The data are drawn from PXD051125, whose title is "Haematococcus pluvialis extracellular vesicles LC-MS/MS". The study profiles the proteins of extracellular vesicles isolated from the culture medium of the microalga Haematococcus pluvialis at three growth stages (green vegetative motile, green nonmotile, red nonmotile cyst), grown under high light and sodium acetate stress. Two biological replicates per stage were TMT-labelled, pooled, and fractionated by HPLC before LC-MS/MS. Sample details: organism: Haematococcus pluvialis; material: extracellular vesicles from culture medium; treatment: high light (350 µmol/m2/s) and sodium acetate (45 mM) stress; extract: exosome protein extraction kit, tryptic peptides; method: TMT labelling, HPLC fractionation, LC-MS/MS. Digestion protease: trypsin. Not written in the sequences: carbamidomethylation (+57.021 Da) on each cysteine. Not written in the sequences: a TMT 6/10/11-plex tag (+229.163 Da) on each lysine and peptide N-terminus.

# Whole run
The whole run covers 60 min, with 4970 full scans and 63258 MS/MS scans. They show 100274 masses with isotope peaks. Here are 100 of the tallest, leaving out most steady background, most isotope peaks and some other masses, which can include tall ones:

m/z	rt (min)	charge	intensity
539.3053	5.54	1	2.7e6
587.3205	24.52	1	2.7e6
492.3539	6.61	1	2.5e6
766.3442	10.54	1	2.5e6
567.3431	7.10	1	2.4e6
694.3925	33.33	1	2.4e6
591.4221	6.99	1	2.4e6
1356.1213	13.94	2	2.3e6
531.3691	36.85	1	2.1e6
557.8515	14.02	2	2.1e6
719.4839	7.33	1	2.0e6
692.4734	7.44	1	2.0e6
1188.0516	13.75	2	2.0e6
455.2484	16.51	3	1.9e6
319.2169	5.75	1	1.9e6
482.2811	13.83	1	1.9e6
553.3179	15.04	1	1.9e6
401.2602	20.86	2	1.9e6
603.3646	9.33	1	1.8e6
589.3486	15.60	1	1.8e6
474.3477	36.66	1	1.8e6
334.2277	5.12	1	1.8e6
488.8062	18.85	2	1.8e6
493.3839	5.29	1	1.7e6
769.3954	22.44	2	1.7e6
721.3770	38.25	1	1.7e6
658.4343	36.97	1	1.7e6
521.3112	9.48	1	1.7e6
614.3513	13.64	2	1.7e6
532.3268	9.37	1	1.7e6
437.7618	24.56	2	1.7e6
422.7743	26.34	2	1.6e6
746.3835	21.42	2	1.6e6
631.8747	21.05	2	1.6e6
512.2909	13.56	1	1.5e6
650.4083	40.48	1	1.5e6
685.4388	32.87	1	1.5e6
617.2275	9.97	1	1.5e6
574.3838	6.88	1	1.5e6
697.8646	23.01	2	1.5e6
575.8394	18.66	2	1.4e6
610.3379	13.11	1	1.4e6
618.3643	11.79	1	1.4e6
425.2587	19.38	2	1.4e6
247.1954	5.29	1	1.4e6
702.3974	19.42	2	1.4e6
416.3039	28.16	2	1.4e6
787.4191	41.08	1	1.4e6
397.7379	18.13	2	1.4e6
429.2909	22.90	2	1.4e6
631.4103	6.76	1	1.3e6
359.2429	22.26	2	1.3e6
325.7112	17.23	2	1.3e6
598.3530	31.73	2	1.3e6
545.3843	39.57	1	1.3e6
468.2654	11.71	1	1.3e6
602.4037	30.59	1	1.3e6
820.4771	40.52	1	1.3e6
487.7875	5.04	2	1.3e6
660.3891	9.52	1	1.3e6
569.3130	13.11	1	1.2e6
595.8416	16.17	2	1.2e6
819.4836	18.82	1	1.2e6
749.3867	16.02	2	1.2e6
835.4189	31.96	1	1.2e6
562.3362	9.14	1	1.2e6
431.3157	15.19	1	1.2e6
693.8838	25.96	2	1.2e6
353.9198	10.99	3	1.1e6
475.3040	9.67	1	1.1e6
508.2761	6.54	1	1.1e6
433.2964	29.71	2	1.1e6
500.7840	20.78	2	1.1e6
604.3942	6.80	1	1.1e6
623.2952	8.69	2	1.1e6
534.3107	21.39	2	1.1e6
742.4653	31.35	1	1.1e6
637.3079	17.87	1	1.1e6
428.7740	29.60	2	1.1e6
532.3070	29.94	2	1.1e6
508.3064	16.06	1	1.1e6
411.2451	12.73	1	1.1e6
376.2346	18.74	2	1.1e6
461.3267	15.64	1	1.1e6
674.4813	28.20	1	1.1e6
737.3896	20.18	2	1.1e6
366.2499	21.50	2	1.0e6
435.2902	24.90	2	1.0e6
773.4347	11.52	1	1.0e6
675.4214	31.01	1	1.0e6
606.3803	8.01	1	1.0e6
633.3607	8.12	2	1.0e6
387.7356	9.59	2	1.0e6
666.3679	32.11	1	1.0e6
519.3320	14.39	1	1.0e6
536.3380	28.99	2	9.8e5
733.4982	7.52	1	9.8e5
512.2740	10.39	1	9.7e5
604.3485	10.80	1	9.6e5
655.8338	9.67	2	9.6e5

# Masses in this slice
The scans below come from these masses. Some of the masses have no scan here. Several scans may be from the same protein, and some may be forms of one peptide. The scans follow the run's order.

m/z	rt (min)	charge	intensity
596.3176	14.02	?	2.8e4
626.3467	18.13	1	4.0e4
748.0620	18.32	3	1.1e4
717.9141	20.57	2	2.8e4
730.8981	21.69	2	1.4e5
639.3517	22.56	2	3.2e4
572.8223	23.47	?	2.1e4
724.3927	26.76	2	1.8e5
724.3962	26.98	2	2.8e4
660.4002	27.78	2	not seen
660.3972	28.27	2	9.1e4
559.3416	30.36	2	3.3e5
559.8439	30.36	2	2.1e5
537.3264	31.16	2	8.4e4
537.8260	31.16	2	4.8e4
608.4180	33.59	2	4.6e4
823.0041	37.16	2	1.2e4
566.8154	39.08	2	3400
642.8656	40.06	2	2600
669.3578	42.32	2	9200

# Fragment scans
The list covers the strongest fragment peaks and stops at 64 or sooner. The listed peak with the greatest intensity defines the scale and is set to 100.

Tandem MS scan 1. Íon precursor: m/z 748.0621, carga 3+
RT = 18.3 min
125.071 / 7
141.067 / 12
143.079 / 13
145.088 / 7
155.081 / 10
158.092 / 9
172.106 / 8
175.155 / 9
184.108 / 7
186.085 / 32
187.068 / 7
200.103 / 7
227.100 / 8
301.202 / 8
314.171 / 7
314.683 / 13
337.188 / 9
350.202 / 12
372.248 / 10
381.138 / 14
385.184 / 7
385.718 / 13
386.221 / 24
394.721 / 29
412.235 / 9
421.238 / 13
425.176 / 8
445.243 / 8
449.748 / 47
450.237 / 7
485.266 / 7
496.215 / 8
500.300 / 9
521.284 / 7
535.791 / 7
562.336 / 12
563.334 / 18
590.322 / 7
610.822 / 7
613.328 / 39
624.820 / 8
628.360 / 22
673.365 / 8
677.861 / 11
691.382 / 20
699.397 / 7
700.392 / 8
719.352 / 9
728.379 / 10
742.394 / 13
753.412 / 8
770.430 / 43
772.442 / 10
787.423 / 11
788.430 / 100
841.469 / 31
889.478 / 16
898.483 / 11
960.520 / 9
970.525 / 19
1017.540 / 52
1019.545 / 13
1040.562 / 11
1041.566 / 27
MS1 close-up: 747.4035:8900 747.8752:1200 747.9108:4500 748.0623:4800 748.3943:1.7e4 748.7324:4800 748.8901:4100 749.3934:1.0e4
Proposed peptides:
* AAQQAAAGAANAGATPEEGK - very high, 99%
Protein: Uncharacterized protein (HaLaN_26277, A0A6A0A5U9, Haematococcus lacustris)
Assignments:
ion	m/z
y5	788.430
y8	1017.540
b6	770.430
AN internal	186.085
b7	841.469
y5²⁺	394.721
b4	628.360
y4	691.382
y6	889.478
precursor-NH3³⁺	742.394
y5-H2O²⁺	385.718
y3	562.336
b10	1040.562
b8	898.483
b2	372.248
y7	960.520
b3	500.300
y4-H2O²⁺	337.188
AN-CO internal	158.092
PE internal	227.100
y4-H2O	673.365
b1	301.202
AQ-CO internal	172.106
b6-NH3	753.412
y6²⁺	445.243
y9-H2O²⁺	535.791
b5	699.397
AQ internal	200.103

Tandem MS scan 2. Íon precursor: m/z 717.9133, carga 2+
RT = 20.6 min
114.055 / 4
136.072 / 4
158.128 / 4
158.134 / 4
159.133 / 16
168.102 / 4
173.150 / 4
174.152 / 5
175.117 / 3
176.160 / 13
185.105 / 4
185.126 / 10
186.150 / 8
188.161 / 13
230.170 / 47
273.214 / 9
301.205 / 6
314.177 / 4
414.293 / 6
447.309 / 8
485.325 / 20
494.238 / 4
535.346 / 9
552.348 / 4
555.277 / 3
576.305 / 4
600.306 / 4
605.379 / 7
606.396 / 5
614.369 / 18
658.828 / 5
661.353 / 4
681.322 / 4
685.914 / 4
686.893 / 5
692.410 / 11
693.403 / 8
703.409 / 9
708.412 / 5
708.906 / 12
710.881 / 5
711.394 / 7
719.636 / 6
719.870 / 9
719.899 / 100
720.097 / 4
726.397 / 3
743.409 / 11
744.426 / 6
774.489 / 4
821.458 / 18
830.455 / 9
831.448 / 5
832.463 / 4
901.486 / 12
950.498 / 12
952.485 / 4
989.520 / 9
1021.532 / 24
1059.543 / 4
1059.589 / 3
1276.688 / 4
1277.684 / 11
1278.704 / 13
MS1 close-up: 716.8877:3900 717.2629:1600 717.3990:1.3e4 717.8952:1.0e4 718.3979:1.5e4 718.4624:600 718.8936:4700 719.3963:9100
Proposed peptides:
* ALAEESASAK - very high, 99%
Protein: Uncharacterized protein snap34 (HaLaN_29765, A0A6A0AD88, Haematococcus lacustris)
Assignments:
ion	m/z
whole tag	230.170
y8	1021.532
b3	485.325
y6	821.458
b4	614.369
b7	901.486
y7	950.498
precursor-H2O²⁺	708.906
b5	743.409
y5	692.410
a1	273.214
b6	830.455
y2	447.309
y4	605.379
b1	301.205
b2	414.293
b9	1059.543

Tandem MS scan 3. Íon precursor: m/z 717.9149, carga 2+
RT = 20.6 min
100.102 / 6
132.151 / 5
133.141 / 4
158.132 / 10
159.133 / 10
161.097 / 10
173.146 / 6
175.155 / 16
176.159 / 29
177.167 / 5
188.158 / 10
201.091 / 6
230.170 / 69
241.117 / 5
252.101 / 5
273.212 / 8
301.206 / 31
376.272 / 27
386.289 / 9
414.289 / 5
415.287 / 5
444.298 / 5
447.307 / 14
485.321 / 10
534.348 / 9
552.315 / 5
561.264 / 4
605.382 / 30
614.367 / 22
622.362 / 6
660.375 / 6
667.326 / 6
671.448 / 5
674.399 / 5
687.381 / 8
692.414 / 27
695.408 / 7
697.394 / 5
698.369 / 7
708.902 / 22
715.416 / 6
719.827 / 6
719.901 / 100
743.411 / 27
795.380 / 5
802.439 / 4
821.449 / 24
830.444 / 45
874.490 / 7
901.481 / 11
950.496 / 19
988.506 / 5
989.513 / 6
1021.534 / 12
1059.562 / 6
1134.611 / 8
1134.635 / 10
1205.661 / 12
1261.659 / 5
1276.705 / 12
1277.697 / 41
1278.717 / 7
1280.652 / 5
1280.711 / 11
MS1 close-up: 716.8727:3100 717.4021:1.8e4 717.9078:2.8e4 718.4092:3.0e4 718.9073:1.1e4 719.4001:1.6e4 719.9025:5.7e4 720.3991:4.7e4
Same precursor as scan 2 and at about the same time. Recurring here: scan 2's b7, b9, y2, y4, y5, y6, y7 and y8.
Proposed peptides:
* ALAEESASAK - very high, 99%
Protein: Uncharacterized protein snap34 (HaLaN_29765, A0A6A0AD88, Haematococcus lacustris)
Assignments:
ion	m/z
whole tag	230.170
b6	830.444
b1	301.206
y4	605.382
b5	743.411
y1	376.272
y5	692.414
y6	821.449
b4	614.367
precursor-H2O²⁺	708.902
y7	950.496
y2	447.307
y8	1021.534
b7	901.481
b3	485.321
y3	534.348
a2	386.289
a1	273.212
y9	1134.611
a5	715.416
b9	1059.562
b8 13C	989.513
b2	414.289
y5-H2O	674.399
b8	988.506

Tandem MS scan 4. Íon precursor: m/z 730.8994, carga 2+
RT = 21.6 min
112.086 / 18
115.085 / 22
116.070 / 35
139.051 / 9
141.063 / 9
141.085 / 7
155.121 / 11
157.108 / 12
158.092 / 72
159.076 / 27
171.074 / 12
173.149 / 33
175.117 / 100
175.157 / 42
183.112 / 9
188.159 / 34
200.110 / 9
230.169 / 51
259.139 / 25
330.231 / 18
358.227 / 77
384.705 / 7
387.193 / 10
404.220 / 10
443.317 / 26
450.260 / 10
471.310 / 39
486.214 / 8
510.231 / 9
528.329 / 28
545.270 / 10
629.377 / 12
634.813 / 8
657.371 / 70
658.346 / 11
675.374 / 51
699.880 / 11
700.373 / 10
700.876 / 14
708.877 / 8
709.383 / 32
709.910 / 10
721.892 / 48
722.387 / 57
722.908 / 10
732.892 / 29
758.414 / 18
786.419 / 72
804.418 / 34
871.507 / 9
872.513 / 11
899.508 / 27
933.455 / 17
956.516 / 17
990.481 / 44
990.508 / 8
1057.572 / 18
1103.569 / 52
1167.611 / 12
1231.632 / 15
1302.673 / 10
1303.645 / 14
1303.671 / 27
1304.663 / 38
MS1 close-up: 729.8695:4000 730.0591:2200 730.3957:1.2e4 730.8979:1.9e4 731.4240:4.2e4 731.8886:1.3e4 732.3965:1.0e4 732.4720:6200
Proposed peptides:
* QIGEEIGTQTR - very high, 99%
Protein: Uncharacterized protein snap34 (HaLaN_29765, A0A6A0AD88, Haematococcus lacustris)
Assignments:
ion	m/z
y1	175.117
b1	358.227
b5	786.419
y1-NH3	158.092
b4	657.371
precursor-NH3²⁺	722.387
y10	1103.569
whole tag	230.169
y6	675.374
precursor-H2O²⁺	721.892
y9	990.481
b2	471.310
y7	804.418
b3	528.329
GT internal	159.076
b6	899.508
a2	443.317
y2-NH3	259.139
a1	330.231
imm(R-NH3)	112.086
b8	1057.572
b7	956.516
y8	933.455
y1-H2O	157.108
a4	629.377
b9-H2O	1167.611
y6-NH3	658.346
y3	404.220
y5-NH3	545.270
y3-NH3	387.193
a6	871.507
GT-H2O internal	141.063

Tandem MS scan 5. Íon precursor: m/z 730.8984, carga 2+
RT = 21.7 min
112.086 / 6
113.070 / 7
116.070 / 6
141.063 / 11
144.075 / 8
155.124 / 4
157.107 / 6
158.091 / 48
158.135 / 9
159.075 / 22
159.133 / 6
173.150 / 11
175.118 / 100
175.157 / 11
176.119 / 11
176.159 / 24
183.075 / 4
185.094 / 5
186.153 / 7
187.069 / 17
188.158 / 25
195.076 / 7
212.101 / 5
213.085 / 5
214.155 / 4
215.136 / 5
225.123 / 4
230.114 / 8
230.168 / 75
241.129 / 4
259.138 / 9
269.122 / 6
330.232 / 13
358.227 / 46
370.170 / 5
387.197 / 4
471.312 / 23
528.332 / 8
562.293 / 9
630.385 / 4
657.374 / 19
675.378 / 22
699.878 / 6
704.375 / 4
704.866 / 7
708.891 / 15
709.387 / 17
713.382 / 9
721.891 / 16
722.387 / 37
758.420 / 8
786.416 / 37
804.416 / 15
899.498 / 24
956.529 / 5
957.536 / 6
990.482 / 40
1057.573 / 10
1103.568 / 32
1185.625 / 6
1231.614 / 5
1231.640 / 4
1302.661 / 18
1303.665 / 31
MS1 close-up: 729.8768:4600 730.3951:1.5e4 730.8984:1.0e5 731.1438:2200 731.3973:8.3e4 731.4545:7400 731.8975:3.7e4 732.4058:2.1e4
Same precursor as scan 4 and at about the same time. Shared peaks include that scan's b6, b7, b8, y1, y6, y7, y9 and y10.
Proposed peptides:
* QIGEEIGTQTR - very high, 99%
Protein: Uncharacterized protein snap34 (HaLaN_29765, A0A6A0AD88, Haematococcus lacustris)
Assignments:
ion	m/z
y1	175.118
whole tag	230.168
y1-NH3	158.091
b1	358.227
y9	990.482
b5	786.416
precursor-NH3²⁺	722.387
y10	1103.568
b6	899.498
b2	471.312
GT internal	159.075
y6	675.378
b4	657.374
GE internal	187.069
precursor-H2O²⁺	721.891
y7	804.416
a1	330.232
b8	1057.573
y5	562.293
y2-NH3	259.138
TQ internal	230.114
b3	528.332
a5	758.420
b9	1185.625
y1-H2O	157.107
b7 13C	957.536
imm(R-NH3)	112.086
b7	956.529
TQ-H2O internal	212.101
y3-NH3	387.197

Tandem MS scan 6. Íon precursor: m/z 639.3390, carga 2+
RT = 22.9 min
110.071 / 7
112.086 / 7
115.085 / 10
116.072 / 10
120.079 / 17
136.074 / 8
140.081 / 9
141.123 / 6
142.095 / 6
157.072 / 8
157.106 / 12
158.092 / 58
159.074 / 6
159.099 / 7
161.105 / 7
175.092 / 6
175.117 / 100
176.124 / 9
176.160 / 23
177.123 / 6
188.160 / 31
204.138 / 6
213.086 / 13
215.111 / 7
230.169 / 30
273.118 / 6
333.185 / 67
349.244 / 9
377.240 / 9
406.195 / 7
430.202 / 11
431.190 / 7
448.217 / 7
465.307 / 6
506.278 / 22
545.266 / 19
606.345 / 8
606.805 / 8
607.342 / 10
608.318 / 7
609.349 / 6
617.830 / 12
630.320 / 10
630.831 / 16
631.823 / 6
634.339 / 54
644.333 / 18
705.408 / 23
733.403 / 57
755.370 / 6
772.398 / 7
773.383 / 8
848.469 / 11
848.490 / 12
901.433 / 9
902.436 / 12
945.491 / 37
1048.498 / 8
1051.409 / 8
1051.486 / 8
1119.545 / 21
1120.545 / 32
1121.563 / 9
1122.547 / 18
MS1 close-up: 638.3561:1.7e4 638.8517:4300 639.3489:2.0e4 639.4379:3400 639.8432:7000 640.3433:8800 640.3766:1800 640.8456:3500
Proposed peptides:
* FEQVPDGTR - very high, 99%
Protein: Golgi apparatus membrane protein TVP23 (HaLaN_08004, A0A699Z9Y1, Haematococcus lacustris)
Assignments:
ion	m/z
y1	175.117
y3	333.185
y1-NH3	158.092
b4	733.403
b3	634.339
b6	945.491
whole tag	230.169
a4	705.408
b2	506.278
y5	545.266
y6	644.333
imm(F)	120.079
precursor-NH3²⁺	630.831
PD internal	213.086
y1-H2O	157.106
y4-H2O	430.202
a1	349.244
y8	901.433
b1	377.240
a3	606.345
y7	772.398
imm(R-NH3)	112.086
y4-NH3	431.190
y4	448.217
y7-NH3	755.370

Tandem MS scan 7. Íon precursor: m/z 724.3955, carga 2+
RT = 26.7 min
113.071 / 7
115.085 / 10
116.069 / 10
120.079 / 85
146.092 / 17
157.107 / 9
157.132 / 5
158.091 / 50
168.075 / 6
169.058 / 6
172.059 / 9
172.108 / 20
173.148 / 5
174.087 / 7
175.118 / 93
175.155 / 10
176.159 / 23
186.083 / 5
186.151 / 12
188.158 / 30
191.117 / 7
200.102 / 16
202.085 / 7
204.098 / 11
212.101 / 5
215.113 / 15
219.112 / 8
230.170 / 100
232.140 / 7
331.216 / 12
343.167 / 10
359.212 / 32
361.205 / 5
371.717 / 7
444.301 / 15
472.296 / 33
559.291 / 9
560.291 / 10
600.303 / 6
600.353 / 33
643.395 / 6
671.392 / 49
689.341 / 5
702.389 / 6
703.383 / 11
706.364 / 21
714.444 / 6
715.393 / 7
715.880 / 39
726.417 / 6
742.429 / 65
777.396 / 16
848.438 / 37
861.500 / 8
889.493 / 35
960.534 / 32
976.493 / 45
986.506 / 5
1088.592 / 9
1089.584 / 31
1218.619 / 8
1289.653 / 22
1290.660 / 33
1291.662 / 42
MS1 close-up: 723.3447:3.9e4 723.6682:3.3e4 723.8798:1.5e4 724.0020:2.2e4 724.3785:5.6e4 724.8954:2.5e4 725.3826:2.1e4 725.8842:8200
Proposed peptides:
* EIQAAFAQQGR - very high, 99%
Protein: RRM domain-containing protein (HaLaN_06153, A0A699YKK7, Haematococcus lacustris)
Assignments:
ion	m/z
whole tag	230.170
y1	175.118
imm(F)	120.079
b5	742.429
y1-NH3	158.091
b4	671.392
y9	976.493
precursor-NH3²⁺	715.880
y8	848.438
b6	889.493
b3	600.353
b2	472.296
b1	359.212
b7	960.534
y10	1089.584
y6	706.364
QA-CO internal	172.108
y7	777.396
QA internal	200.102
y2-NH3	215.113
a2	444.301
a1	331.216
y3-NH3	343.167
y5	559.291
y1-H2O	157.107
b8	1088.592
a6	861.500
AF internal	219.112
precursor-H2O²⁺	715.393
y2	232.140
AF-CO internal	191.117
a4	643.395
y6-NH3	689.341

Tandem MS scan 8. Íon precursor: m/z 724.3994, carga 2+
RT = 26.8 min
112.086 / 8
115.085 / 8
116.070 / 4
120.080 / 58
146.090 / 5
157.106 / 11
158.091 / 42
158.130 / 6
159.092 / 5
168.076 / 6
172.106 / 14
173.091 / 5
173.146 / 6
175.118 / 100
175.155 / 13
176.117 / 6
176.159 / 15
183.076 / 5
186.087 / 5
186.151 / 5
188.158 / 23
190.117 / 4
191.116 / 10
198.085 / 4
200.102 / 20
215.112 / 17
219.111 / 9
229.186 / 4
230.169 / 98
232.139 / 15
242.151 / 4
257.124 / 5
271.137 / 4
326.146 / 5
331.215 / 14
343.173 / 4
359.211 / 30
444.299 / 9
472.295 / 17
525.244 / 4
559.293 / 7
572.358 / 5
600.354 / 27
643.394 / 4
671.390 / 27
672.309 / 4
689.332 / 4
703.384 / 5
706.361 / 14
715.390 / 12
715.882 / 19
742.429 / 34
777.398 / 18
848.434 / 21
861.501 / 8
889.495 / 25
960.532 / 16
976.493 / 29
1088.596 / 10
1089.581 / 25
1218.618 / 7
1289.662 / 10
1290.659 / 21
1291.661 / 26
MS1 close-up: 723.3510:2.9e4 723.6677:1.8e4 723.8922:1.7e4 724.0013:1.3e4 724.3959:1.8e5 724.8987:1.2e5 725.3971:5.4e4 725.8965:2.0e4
The same precursor as scan 7 and at about the same time. Recurring here: that scan's y1, y2, y5, y6, y7, y8, y9 and y10.
Proposed peptides:
* EIQAAFAQQGR - very high, 99%
Protein: RRM domain-containing protein (HaLaN_06153, A0A699YKK7, Haematococcus lacustris)
Assignments:
ion	m/z
y1	175.118
whole tag	230.169
imm(F)	120.080
y1-NH3	158.091
b5	742.429
b1	359.211
y9	976.493
b3	600.354
b4	671.390
y10	1089.581
b6	889.495
y8	848.434
QA internal	200.102
precursor-NH3²⁺	715.882
y7	777.398
b2	472.295
y2-NH3	215.112
b7	960.532
y2	232.139
QA-CO internal	172.106
a1	331.215
y6	706.361
precursor-H2O²⁺	715.390
y1-H2O	157.106
b8	1088.596
AF-CO internal	191.116
a2	444.299
AF internal	219.111
imm(R-NH3)	112.086
a6	861.501
y5	559.293
a3	572.358
y1-NH3 13C	159.092
QG internal	186.087
QQ internal	257.124
y6-NH3	689.332
y3-NH3	343.173
QAA internal	271.137
a4	643.394
IQ internal	242.151

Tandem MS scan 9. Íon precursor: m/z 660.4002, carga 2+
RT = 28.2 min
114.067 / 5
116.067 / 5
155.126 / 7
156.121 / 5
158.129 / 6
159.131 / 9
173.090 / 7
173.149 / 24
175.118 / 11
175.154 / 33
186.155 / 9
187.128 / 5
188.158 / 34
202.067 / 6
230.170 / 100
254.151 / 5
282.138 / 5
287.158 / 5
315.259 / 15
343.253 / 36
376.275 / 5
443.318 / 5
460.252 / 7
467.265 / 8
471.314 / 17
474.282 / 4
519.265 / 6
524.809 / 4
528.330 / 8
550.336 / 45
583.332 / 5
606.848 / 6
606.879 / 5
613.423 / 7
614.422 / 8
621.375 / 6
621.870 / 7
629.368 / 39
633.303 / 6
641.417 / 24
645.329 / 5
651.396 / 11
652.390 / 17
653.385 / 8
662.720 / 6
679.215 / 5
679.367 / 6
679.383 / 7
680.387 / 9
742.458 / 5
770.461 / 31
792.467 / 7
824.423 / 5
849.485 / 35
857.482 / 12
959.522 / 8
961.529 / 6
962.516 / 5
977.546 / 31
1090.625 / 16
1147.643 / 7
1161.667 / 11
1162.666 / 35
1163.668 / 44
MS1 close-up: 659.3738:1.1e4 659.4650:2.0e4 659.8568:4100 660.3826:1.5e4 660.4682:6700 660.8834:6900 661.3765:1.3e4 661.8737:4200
Proposed peptides:
* LQGLESSK - very high, 99%
Protein: glucose-6-phosphate dehydrogenase (NADP(+)) (HaLaN_06758, A0A699YMF8, Haematococcus lacustris)
Assignments:
ion	m/z
whole tag	230.170
y3	550.336
b1	343.253
y6	849.485
y7	977.546
b5	770.461
b4	641.417
b2	471.314
a1	315.259
b6	857.482
precursor-H2O²⁺	651.396
y7-H2O	959.522
b3	528.330
y5	792.467
y4	679.383
a4	613.423
a2	443.318
y1	376.275

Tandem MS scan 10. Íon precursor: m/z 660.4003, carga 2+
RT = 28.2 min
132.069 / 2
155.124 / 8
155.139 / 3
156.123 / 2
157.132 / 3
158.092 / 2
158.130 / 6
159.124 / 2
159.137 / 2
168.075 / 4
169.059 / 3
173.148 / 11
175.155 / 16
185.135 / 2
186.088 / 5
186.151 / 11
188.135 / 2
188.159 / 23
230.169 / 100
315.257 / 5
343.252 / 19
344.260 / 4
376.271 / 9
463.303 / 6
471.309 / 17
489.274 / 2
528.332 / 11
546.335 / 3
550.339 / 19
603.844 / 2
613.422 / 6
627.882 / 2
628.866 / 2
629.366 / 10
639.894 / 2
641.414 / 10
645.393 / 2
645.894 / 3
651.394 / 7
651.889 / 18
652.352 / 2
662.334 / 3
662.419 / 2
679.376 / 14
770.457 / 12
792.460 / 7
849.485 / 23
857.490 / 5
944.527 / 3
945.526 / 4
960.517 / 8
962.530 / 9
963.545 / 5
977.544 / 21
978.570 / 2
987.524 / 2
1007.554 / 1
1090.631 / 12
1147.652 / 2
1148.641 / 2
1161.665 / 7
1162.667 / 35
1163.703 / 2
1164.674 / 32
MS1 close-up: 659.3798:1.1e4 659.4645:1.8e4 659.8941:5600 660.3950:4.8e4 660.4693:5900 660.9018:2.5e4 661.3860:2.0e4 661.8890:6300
The same precursor as scan 9 and at about the same time. Shared peaks include scan 9's b5, b6, y1, y3, y4, y5, y6 and y7.
Proposed peptides:
* LQGLESSK - very high, 99%
Protein: glucose-6-phosphate dehydrogenase (NADP(+)) (HaLaN_06758, A0A699YMF8, Haematococcus lacustris)
Assignments:
ion	m/z
whole tag	230.169
y6	849.485
y7	977.544
b1	343.252
y3	550.339
precursor-NH3²⁺	651.889
b2	471.309
y4	679.376
b5	770.457
b3	528.332
b4	641.414
y1	376.271
y7-NH3	960.517
precursor-H2O²⁺	651.394
y5	792.460
y2	463.303
a4	613.422
a1	315.257
b6	857.490
b7	944.527
y7²⁺	489.274

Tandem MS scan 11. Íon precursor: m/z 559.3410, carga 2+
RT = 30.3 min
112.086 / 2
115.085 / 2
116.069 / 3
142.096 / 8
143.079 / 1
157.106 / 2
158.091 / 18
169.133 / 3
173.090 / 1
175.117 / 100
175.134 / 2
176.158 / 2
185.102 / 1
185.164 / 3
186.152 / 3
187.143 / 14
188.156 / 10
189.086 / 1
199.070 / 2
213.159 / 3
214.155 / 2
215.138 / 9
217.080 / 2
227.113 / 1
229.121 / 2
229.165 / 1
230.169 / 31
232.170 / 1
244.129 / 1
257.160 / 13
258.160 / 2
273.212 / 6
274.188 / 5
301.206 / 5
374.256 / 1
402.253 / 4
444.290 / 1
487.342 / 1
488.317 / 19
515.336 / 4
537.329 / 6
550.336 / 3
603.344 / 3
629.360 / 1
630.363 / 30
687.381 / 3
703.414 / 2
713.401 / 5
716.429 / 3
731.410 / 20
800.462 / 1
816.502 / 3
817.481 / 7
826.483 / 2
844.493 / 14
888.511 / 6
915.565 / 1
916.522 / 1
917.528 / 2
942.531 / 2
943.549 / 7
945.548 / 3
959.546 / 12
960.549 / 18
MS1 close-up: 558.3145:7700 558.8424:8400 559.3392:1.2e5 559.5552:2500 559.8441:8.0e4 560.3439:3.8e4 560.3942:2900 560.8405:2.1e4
Proposed peptides:
* ATLDTIVR - high, 95%
Protein: RAP domain-containing protein (HaLaN_12463, A0A699ZB59, Haematococcus lacustris)
Assignments:
ion	m/z
y1	175.117
whole tag	230.169
b4	630.363
b5	731.410
y4	488.317
y1-NH3	158.091
TL-CO internal	187.143
b6	844.493
y2-NH3	257.160
TL internal	215.138
y7	817.481
a1	273.212
b1	301.206
b5-H2O	713.401
y2	274.188
b3	515.336
b2	402.253
IV-CO internal	185.164
y6	716.429
a6	816.502
precursor-H2O²⁺	550.336
IV internal	213.159
y5	603.344
imm(R-NH3)	112.086
y1-H2O	157.106
a5	703.414
b6-H2O	826.483
DT internal	217.080
DT-H2O internal	199.070
DT-CO internal	189.086
a2	374.256
a3	487.342

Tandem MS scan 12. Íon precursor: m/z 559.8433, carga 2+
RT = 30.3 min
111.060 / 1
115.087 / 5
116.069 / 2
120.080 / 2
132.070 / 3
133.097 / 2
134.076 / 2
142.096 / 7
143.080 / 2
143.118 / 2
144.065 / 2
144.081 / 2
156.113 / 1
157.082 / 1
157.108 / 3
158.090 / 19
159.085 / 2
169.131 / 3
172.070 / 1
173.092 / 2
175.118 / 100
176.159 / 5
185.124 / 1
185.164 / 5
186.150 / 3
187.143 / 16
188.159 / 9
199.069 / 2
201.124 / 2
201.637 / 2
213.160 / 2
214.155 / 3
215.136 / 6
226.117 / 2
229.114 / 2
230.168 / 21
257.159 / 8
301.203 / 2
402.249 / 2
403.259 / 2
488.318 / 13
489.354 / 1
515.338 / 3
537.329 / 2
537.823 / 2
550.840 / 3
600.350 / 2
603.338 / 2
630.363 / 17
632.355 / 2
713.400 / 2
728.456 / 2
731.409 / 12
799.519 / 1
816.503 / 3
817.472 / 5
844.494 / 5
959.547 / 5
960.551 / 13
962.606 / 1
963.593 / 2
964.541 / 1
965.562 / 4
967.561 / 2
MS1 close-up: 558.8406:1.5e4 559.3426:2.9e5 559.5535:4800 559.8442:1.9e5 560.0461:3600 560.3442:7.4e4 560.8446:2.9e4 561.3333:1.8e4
Proposed peptides:
* ATLDTIVR picked at isotope +1 - very high, 99%
Protein: RAP domain-containing protein (HaLaN_12463, A0A699ZB59, Haematococcus lacustris)
Assignments:
ion	m/z
y1	175.118
whole tag	230.168
y1-NH3	158.090
b4	630.363
TL-CO internal	187.143
y4	488.318
b5	731.409
y2-NH3	257.159
TL internal	215.136
IV-CO internal	185.164
b6	844.494
y7	817.472
y1-H2O	157.108
b3	515.338
a6	816.503
b5-H2O	713.400
y5	603.338
IV internal	213.160
b1	301.203
b2	402.249

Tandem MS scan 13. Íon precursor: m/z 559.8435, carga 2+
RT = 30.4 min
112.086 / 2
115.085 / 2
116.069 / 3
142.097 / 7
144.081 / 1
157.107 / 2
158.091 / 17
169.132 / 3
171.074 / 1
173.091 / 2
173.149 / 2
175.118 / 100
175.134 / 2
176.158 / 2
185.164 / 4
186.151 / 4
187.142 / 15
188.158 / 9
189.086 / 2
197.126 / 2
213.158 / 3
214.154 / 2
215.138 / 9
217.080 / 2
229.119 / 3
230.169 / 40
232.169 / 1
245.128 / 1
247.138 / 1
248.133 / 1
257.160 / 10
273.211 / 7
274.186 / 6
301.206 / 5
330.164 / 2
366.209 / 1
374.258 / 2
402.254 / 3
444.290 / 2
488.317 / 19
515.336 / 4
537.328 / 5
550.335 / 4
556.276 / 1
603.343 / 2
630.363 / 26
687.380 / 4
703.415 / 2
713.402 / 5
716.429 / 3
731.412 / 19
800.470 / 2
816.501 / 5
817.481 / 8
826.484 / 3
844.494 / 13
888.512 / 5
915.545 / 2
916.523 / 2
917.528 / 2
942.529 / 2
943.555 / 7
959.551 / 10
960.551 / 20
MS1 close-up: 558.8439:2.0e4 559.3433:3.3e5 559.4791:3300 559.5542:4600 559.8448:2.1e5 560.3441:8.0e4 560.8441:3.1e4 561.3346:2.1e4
Proposed peptides:
* ATLDTIVR picked at isotope +1 - very high, 99%
Protein: RAP domain-containing protein (HaLaN_12463, A0A699ZB59, Haematococcus lacustris)
Assignments:
ion	m/z
y1	175.118
whole tag	230.169
b4	630.363
b5	731.412
y4	488.317
y1-NH3	158.091
TL-CO internal	187.142
b6	844.494
y2-NH3	257.160
TL internal	215.138
y7	817.481
a1	273.211
b7	943.555
y2	274.186
b1	301.206
b5-H2O	713.402
a6	816.501
IV-CO internal	185.164
b3	515.336
precursor-H2O²⁺	550.335
y6	716.429
b2	402.254
LD internal	229.119
b6-H2O	826.484
IV internal	213.158
DT internal	217.080
a5	703.415
y5	603.343
TLD internal	330.164
TL-H2O internal	197.126
DT-CO internal	189.086
y1-H2O	157.107
imm(R-NH3)	112.086
a2	374.258

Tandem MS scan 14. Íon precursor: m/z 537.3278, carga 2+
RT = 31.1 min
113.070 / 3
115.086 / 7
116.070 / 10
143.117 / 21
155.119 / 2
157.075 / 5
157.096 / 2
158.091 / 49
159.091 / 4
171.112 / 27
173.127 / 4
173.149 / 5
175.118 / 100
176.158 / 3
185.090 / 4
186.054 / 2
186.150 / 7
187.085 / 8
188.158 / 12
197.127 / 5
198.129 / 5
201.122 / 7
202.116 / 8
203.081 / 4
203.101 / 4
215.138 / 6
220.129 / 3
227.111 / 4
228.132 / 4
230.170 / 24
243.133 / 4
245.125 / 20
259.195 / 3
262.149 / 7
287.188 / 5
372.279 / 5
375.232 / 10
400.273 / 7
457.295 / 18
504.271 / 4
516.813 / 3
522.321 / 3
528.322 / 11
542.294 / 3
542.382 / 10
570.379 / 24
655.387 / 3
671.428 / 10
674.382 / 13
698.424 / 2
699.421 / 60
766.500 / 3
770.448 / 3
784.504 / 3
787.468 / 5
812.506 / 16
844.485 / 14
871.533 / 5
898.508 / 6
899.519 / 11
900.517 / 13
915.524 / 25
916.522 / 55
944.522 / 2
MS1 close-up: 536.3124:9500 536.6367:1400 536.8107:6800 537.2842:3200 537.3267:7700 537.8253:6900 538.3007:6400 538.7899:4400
Proposed peptides:
* GIGLEISR - high, 90%
Protein: Uncharacterized protein (HaLaN_26728, A0A6A0A6S8, Haematococcus lacustris)
Assignments:
ion	m/z
y1	175.118
b5	699.421
y1-NH3	158.091
IG internal	171.112
whole tag	230.170
b4	570.379
IG-CO internal	143.117
y2-NH3	245.125
b3	457.295
b6	812.506
y6	674.382
precursor-H2O²⁺	528.322
y3	375.232
a4	542.382
a5	671.428
y2	262.149
b2	400.273
IS internal	201.122
LE-CO internal	215.138
a2	372.279
b1	287.188
y7	787.468
LE internal	243.133
IS-CO internal	173.127
y4	504.271
y7-NH3	770.448
a1	259.195
a6	784.504

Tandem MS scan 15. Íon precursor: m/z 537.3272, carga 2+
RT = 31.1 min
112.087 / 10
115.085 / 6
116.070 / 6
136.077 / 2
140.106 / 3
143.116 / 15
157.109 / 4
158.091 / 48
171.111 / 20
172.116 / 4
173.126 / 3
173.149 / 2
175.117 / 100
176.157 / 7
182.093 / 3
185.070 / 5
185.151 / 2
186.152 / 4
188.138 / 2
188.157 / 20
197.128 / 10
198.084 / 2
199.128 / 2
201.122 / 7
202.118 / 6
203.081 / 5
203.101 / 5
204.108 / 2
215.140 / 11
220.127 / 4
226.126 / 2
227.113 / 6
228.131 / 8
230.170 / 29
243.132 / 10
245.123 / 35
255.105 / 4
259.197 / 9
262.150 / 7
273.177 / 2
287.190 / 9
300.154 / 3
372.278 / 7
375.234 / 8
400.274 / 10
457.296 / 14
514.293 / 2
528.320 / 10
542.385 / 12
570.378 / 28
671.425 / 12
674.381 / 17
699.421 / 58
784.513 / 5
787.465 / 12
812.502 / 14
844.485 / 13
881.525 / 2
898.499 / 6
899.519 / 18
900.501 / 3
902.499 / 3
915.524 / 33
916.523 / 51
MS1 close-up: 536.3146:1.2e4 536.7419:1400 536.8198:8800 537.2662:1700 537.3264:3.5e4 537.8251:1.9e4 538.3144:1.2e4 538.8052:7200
Same precursor as scan 14 and at about the same time. The peaks in common include scan 14's b4, b5, b6, y1, y2, y3, y6 and y7.
Proposed peptides:
* GIGLEISR - high, 90%
Protein: Uncharacterized protein (HaLaN_26728, A0A6A0A6S8, Haematococcus lacustris)
Assignments:
ion	m/z
y1	175.117
b5	699.421
y1-NH3	158.091
y2-NH3	245.123
whole tag	230.170
b4	570.378
IG internal	171.111
y6	674.381
IG-CO internal	143.116
b3	457.296
b6	812.502
a5	671.425
y7	787.465
a4	542.385
LE-CO internal	215.140
LE internal	243.132
b2	400.274
imm(R-NH3)	112.087
precursor-H2O²⁺	528.320
b1	287.190
a1	259.197
y3	375.234
y2	262.150
a2	372.278
IS internal	201.122
a6	784.513
y1-H2O	157.109
IS-CO internal	173.126
GLE internal	300.154
b7-H2O	881.525

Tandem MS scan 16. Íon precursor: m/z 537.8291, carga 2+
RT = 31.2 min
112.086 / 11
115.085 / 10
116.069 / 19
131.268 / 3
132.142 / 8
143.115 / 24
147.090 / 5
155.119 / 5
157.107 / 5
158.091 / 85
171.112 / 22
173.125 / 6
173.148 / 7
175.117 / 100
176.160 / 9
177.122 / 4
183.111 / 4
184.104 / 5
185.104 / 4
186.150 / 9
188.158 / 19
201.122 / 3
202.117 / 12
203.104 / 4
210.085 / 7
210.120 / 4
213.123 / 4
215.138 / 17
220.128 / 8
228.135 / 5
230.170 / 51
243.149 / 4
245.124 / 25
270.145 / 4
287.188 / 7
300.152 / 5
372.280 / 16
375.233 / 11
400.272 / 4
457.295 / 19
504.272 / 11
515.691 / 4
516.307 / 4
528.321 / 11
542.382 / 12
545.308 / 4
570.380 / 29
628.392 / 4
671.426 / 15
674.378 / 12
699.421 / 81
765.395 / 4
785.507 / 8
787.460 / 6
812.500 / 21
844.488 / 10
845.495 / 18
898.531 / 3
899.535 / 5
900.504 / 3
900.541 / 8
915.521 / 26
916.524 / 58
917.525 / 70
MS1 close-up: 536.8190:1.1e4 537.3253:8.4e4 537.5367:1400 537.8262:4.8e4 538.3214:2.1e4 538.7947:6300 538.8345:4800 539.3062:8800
Proposed peptides:
* GIGLEISR picked at isotope +1 - very high, 99%
Protein: Uncharacterized protein (HaLaN_26728, A0A6A0A6S8, Haematococcus lacustris)
Assignments:
ion	m/z
y1	175.117
y1-NH3	158.091
b5	699.421
whole tag	230.170
b4	570.380
y2-NH3	245.124
IG-CO internal	143.115
IG internal	171.112
b6	812.500
b3	457.295
a2	372.280
a5	671.426
y6	674.378
a4	542.382
y3	375.233
y4	504.272
imm(R-NH3)	112.086
precursor-H2O²⁺	528.321
b7 13C	900.541
b1	287.188
IS-CO internal	173.125
y7	787.460
b7	899.535
GLE internal	300.152
y1-H2O	157.107
IS-H2O internal	183.111
b2	400.272
IS internal	201.122

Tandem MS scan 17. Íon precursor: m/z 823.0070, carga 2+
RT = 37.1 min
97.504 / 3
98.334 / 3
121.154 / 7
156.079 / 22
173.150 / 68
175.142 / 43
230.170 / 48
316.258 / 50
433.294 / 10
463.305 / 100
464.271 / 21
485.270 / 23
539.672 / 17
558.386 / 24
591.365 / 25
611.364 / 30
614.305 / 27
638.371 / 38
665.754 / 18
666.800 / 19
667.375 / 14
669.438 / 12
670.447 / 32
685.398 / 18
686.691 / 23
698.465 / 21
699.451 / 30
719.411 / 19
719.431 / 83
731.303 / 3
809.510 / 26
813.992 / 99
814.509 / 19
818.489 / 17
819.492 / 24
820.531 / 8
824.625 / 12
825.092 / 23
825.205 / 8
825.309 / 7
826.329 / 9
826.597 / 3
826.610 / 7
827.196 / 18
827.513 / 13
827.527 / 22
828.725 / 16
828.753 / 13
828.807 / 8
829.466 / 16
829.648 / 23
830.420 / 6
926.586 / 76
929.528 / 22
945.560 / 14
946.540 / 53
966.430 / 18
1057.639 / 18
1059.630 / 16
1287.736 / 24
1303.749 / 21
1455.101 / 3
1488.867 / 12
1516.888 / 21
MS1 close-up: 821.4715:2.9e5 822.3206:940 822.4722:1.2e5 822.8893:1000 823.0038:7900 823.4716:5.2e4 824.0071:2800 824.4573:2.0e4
Proposed peptides:
* LGSVLQVQQSK - low, 60%
Protein: Protein mago nashi (HaLaN_25206, A0A6A0A3S1, Haematococcus lacustris), if the peptide is right
Assignments:
ion	m/z
y2	463.305
precursor-H2O²⁺	813.992
y4	719.431
b7	926.586
y6	946.540
whole tag	230.170
b5	699.451
b6-H2O	809.510
y3	591.365
y6-NH3	929.528
y5	818.489
y7	1059.630
b6	827.513

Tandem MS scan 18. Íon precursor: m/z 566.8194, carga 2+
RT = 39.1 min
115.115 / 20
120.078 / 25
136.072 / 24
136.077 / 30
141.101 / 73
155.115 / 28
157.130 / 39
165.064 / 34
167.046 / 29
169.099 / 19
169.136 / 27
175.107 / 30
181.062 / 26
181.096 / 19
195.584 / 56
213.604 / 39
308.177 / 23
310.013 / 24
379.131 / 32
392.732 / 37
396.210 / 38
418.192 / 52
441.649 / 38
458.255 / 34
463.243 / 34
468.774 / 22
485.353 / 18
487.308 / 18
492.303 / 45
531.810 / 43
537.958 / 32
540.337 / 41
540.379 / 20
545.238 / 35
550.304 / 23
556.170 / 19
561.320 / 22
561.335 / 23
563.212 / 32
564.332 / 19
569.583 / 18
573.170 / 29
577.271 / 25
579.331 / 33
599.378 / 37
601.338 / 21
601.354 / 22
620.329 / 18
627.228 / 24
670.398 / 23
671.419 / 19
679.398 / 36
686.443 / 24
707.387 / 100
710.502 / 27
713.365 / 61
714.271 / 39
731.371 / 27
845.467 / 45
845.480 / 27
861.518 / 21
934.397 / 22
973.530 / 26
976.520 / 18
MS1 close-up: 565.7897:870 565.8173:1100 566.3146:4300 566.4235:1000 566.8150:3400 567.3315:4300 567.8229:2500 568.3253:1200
Proposed peptides:
* AQVADATAR picked at isotope +1 - very low, 25%
Protein: RAP domain-containing protein (HaLaN_12463, A0A699ZB59, Haematococcus lacustris), if the peptide is right
Assignments:
ion	m/z
b4	599.378

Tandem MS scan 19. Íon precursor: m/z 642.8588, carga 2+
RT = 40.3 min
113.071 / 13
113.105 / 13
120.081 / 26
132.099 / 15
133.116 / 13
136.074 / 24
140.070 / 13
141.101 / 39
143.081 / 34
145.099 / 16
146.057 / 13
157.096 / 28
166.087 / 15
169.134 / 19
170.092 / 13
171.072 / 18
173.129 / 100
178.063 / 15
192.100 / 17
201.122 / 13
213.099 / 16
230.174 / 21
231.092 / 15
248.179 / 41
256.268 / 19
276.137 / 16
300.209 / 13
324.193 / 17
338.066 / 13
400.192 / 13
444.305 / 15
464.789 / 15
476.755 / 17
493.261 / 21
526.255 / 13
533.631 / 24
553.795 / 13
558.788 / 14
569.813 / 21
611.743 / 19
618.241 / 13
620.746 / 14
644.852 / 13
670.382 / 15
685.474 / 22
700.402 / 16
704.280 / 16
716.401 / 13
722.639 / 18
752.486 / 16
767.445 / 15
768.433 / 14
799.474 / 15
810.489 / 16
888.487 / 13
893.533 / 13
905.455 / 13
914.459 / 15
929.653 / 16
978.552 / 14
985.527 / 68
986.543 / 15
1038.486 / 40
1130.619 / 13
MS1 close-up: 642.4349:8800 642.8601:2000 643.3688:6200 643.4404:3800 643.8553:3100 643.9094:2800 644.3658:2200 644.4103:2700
Proposed peptides: not identified

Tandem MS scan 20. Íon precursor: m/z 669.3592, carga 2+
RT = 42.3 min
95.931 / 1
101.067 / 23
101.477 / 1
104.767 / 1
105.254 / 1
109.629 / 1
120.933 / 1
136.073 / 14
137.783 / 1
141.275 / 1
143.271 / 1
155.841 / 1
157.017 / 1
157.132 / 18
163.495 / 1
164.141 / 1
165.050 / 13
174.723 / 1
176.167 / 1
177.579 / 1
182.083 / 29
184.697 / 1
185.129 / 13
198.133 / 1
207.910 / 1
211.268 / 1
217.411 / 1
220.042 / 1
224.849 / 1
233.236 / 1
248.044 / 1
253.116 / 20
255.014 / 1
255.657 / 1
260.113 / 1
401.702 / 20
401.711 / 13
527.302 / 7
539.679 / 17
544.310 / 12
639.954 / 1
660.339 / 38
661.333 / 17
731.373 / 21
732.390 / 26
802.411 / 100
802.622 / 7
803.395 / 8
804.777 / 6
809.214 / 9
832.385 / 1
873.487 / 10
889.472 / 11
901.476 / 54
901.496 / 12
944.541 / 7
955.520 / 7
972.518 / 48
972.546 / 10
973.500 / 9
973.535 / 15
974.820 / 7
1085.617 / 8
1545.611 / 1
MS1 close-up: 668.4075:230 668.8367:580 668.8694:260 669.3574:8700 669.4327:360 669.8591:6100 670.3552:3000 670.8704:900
Proposed peptides:
* EVSDAAVALAY - very high, 99%
Protein: RAP domain-containing protein (HaLaN_12463, A0A699ZB59, Haematococcus lacustris)
Assignments:
ion	m/z
b6	802.411
b7	901.476
b8	972.518
b4	660.339
y1	182.083
b5	731.373
y2	253.116
AL-CO internal	157.132
imm(Y)	136.073
AL internal	185.129
a7	873.487
b9	1085.617
b3-H2O	527.302

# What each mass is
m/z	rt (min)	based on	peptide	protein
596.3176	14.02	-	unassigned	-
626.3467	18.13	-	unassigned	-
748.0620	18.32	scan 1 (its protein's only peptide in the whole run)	AAQQAAAGAANAGATPEEGK	Uncharacterized protein (A0A6A0A5U9) (rests on one peptide)
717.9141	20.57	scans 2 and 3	ALAEESASAK	Uncharacterized protein snap34 (A0A6A0AD88)
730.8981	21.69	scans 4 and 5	QIGEEIGTQTR	Uncharacterized protein snap34 (A0A6A0AD88)
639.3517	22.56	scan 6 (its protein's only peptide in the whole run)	FEQVPDGTR	Golgi apparatus membrane protein TVP23 (A0A699Z9Y1) (rests on one peptide)
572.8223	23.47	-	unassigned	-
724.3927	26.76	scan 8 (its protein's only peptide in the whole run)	EIQAAFAQQGR	RRM domain-containing protein (A0A699YKK7) (rests on one peptide)
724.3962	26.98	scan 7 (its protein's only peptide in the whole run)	EIQAAFAQQGR	RRM domain-containing protein (A0A699YKK7) (rests on one peptide)
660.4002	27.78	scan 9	LQGLESSK	glucose-6-phosphate dehydrogenase (NADP(+)) (A0A699YMF8)
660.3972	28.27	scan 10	LQGLESSK	glucose-6-phosphate dehydrogenase (NADP(+)) (A0A699YMF8)
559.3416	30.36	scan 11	ATLDTIVR	RAP domain-containing protein (A0A699ZB59)
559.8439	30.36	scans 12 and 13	ATLDTIVR picked at isotope +1	RAP domain-containing protein (A0A699ZB59)
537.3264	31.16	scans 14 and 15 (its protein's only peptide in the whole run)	GIGLEISR	Uncharacterized protein (A0A6A0A6S8) (rests on one peptide)
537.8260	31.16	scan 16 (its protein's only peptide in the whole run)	GIGLEISR picked at isotope +1	Uncharacterized protein (A0A6A0A6S8) (rests on one peptide)
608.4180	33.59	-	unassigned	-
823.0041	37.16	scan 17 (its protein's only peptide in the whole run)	LGSVLQVQQSK (uncertain)	Protein mago nashi (A0A6A0A3S1), if the peptide is right (rests on one peptide)
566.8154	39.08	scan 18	AQVADATAR picked at isotope +1 (only a guess)	RAP domain-containing protein (A0A699ZB59), if the peptide is right
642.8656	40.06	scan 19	unassigned	-
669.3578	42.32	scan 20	EVSDAAVALAY	RAP domain-containing protein (A0A699ZB59)

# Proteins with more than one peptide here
- Scans 2, 3, 4 and 5: 2 peptides of Uncharacterized protein snap34 (HaLaN_29765, A0A6A0AD88, Haematococcus lacustris). These scans cover residues 127-136 and 211-221 of its 277 residues.
- Scans 11, 12, 13 and 20: 2 peptides of RAP domain-containing protein (HaLaN_12463, A0A699ZB59, Haematococcus lacustris). These scans cover residues 33-43 and 193-200 of its 448 residues. Scan 18 may belong here too.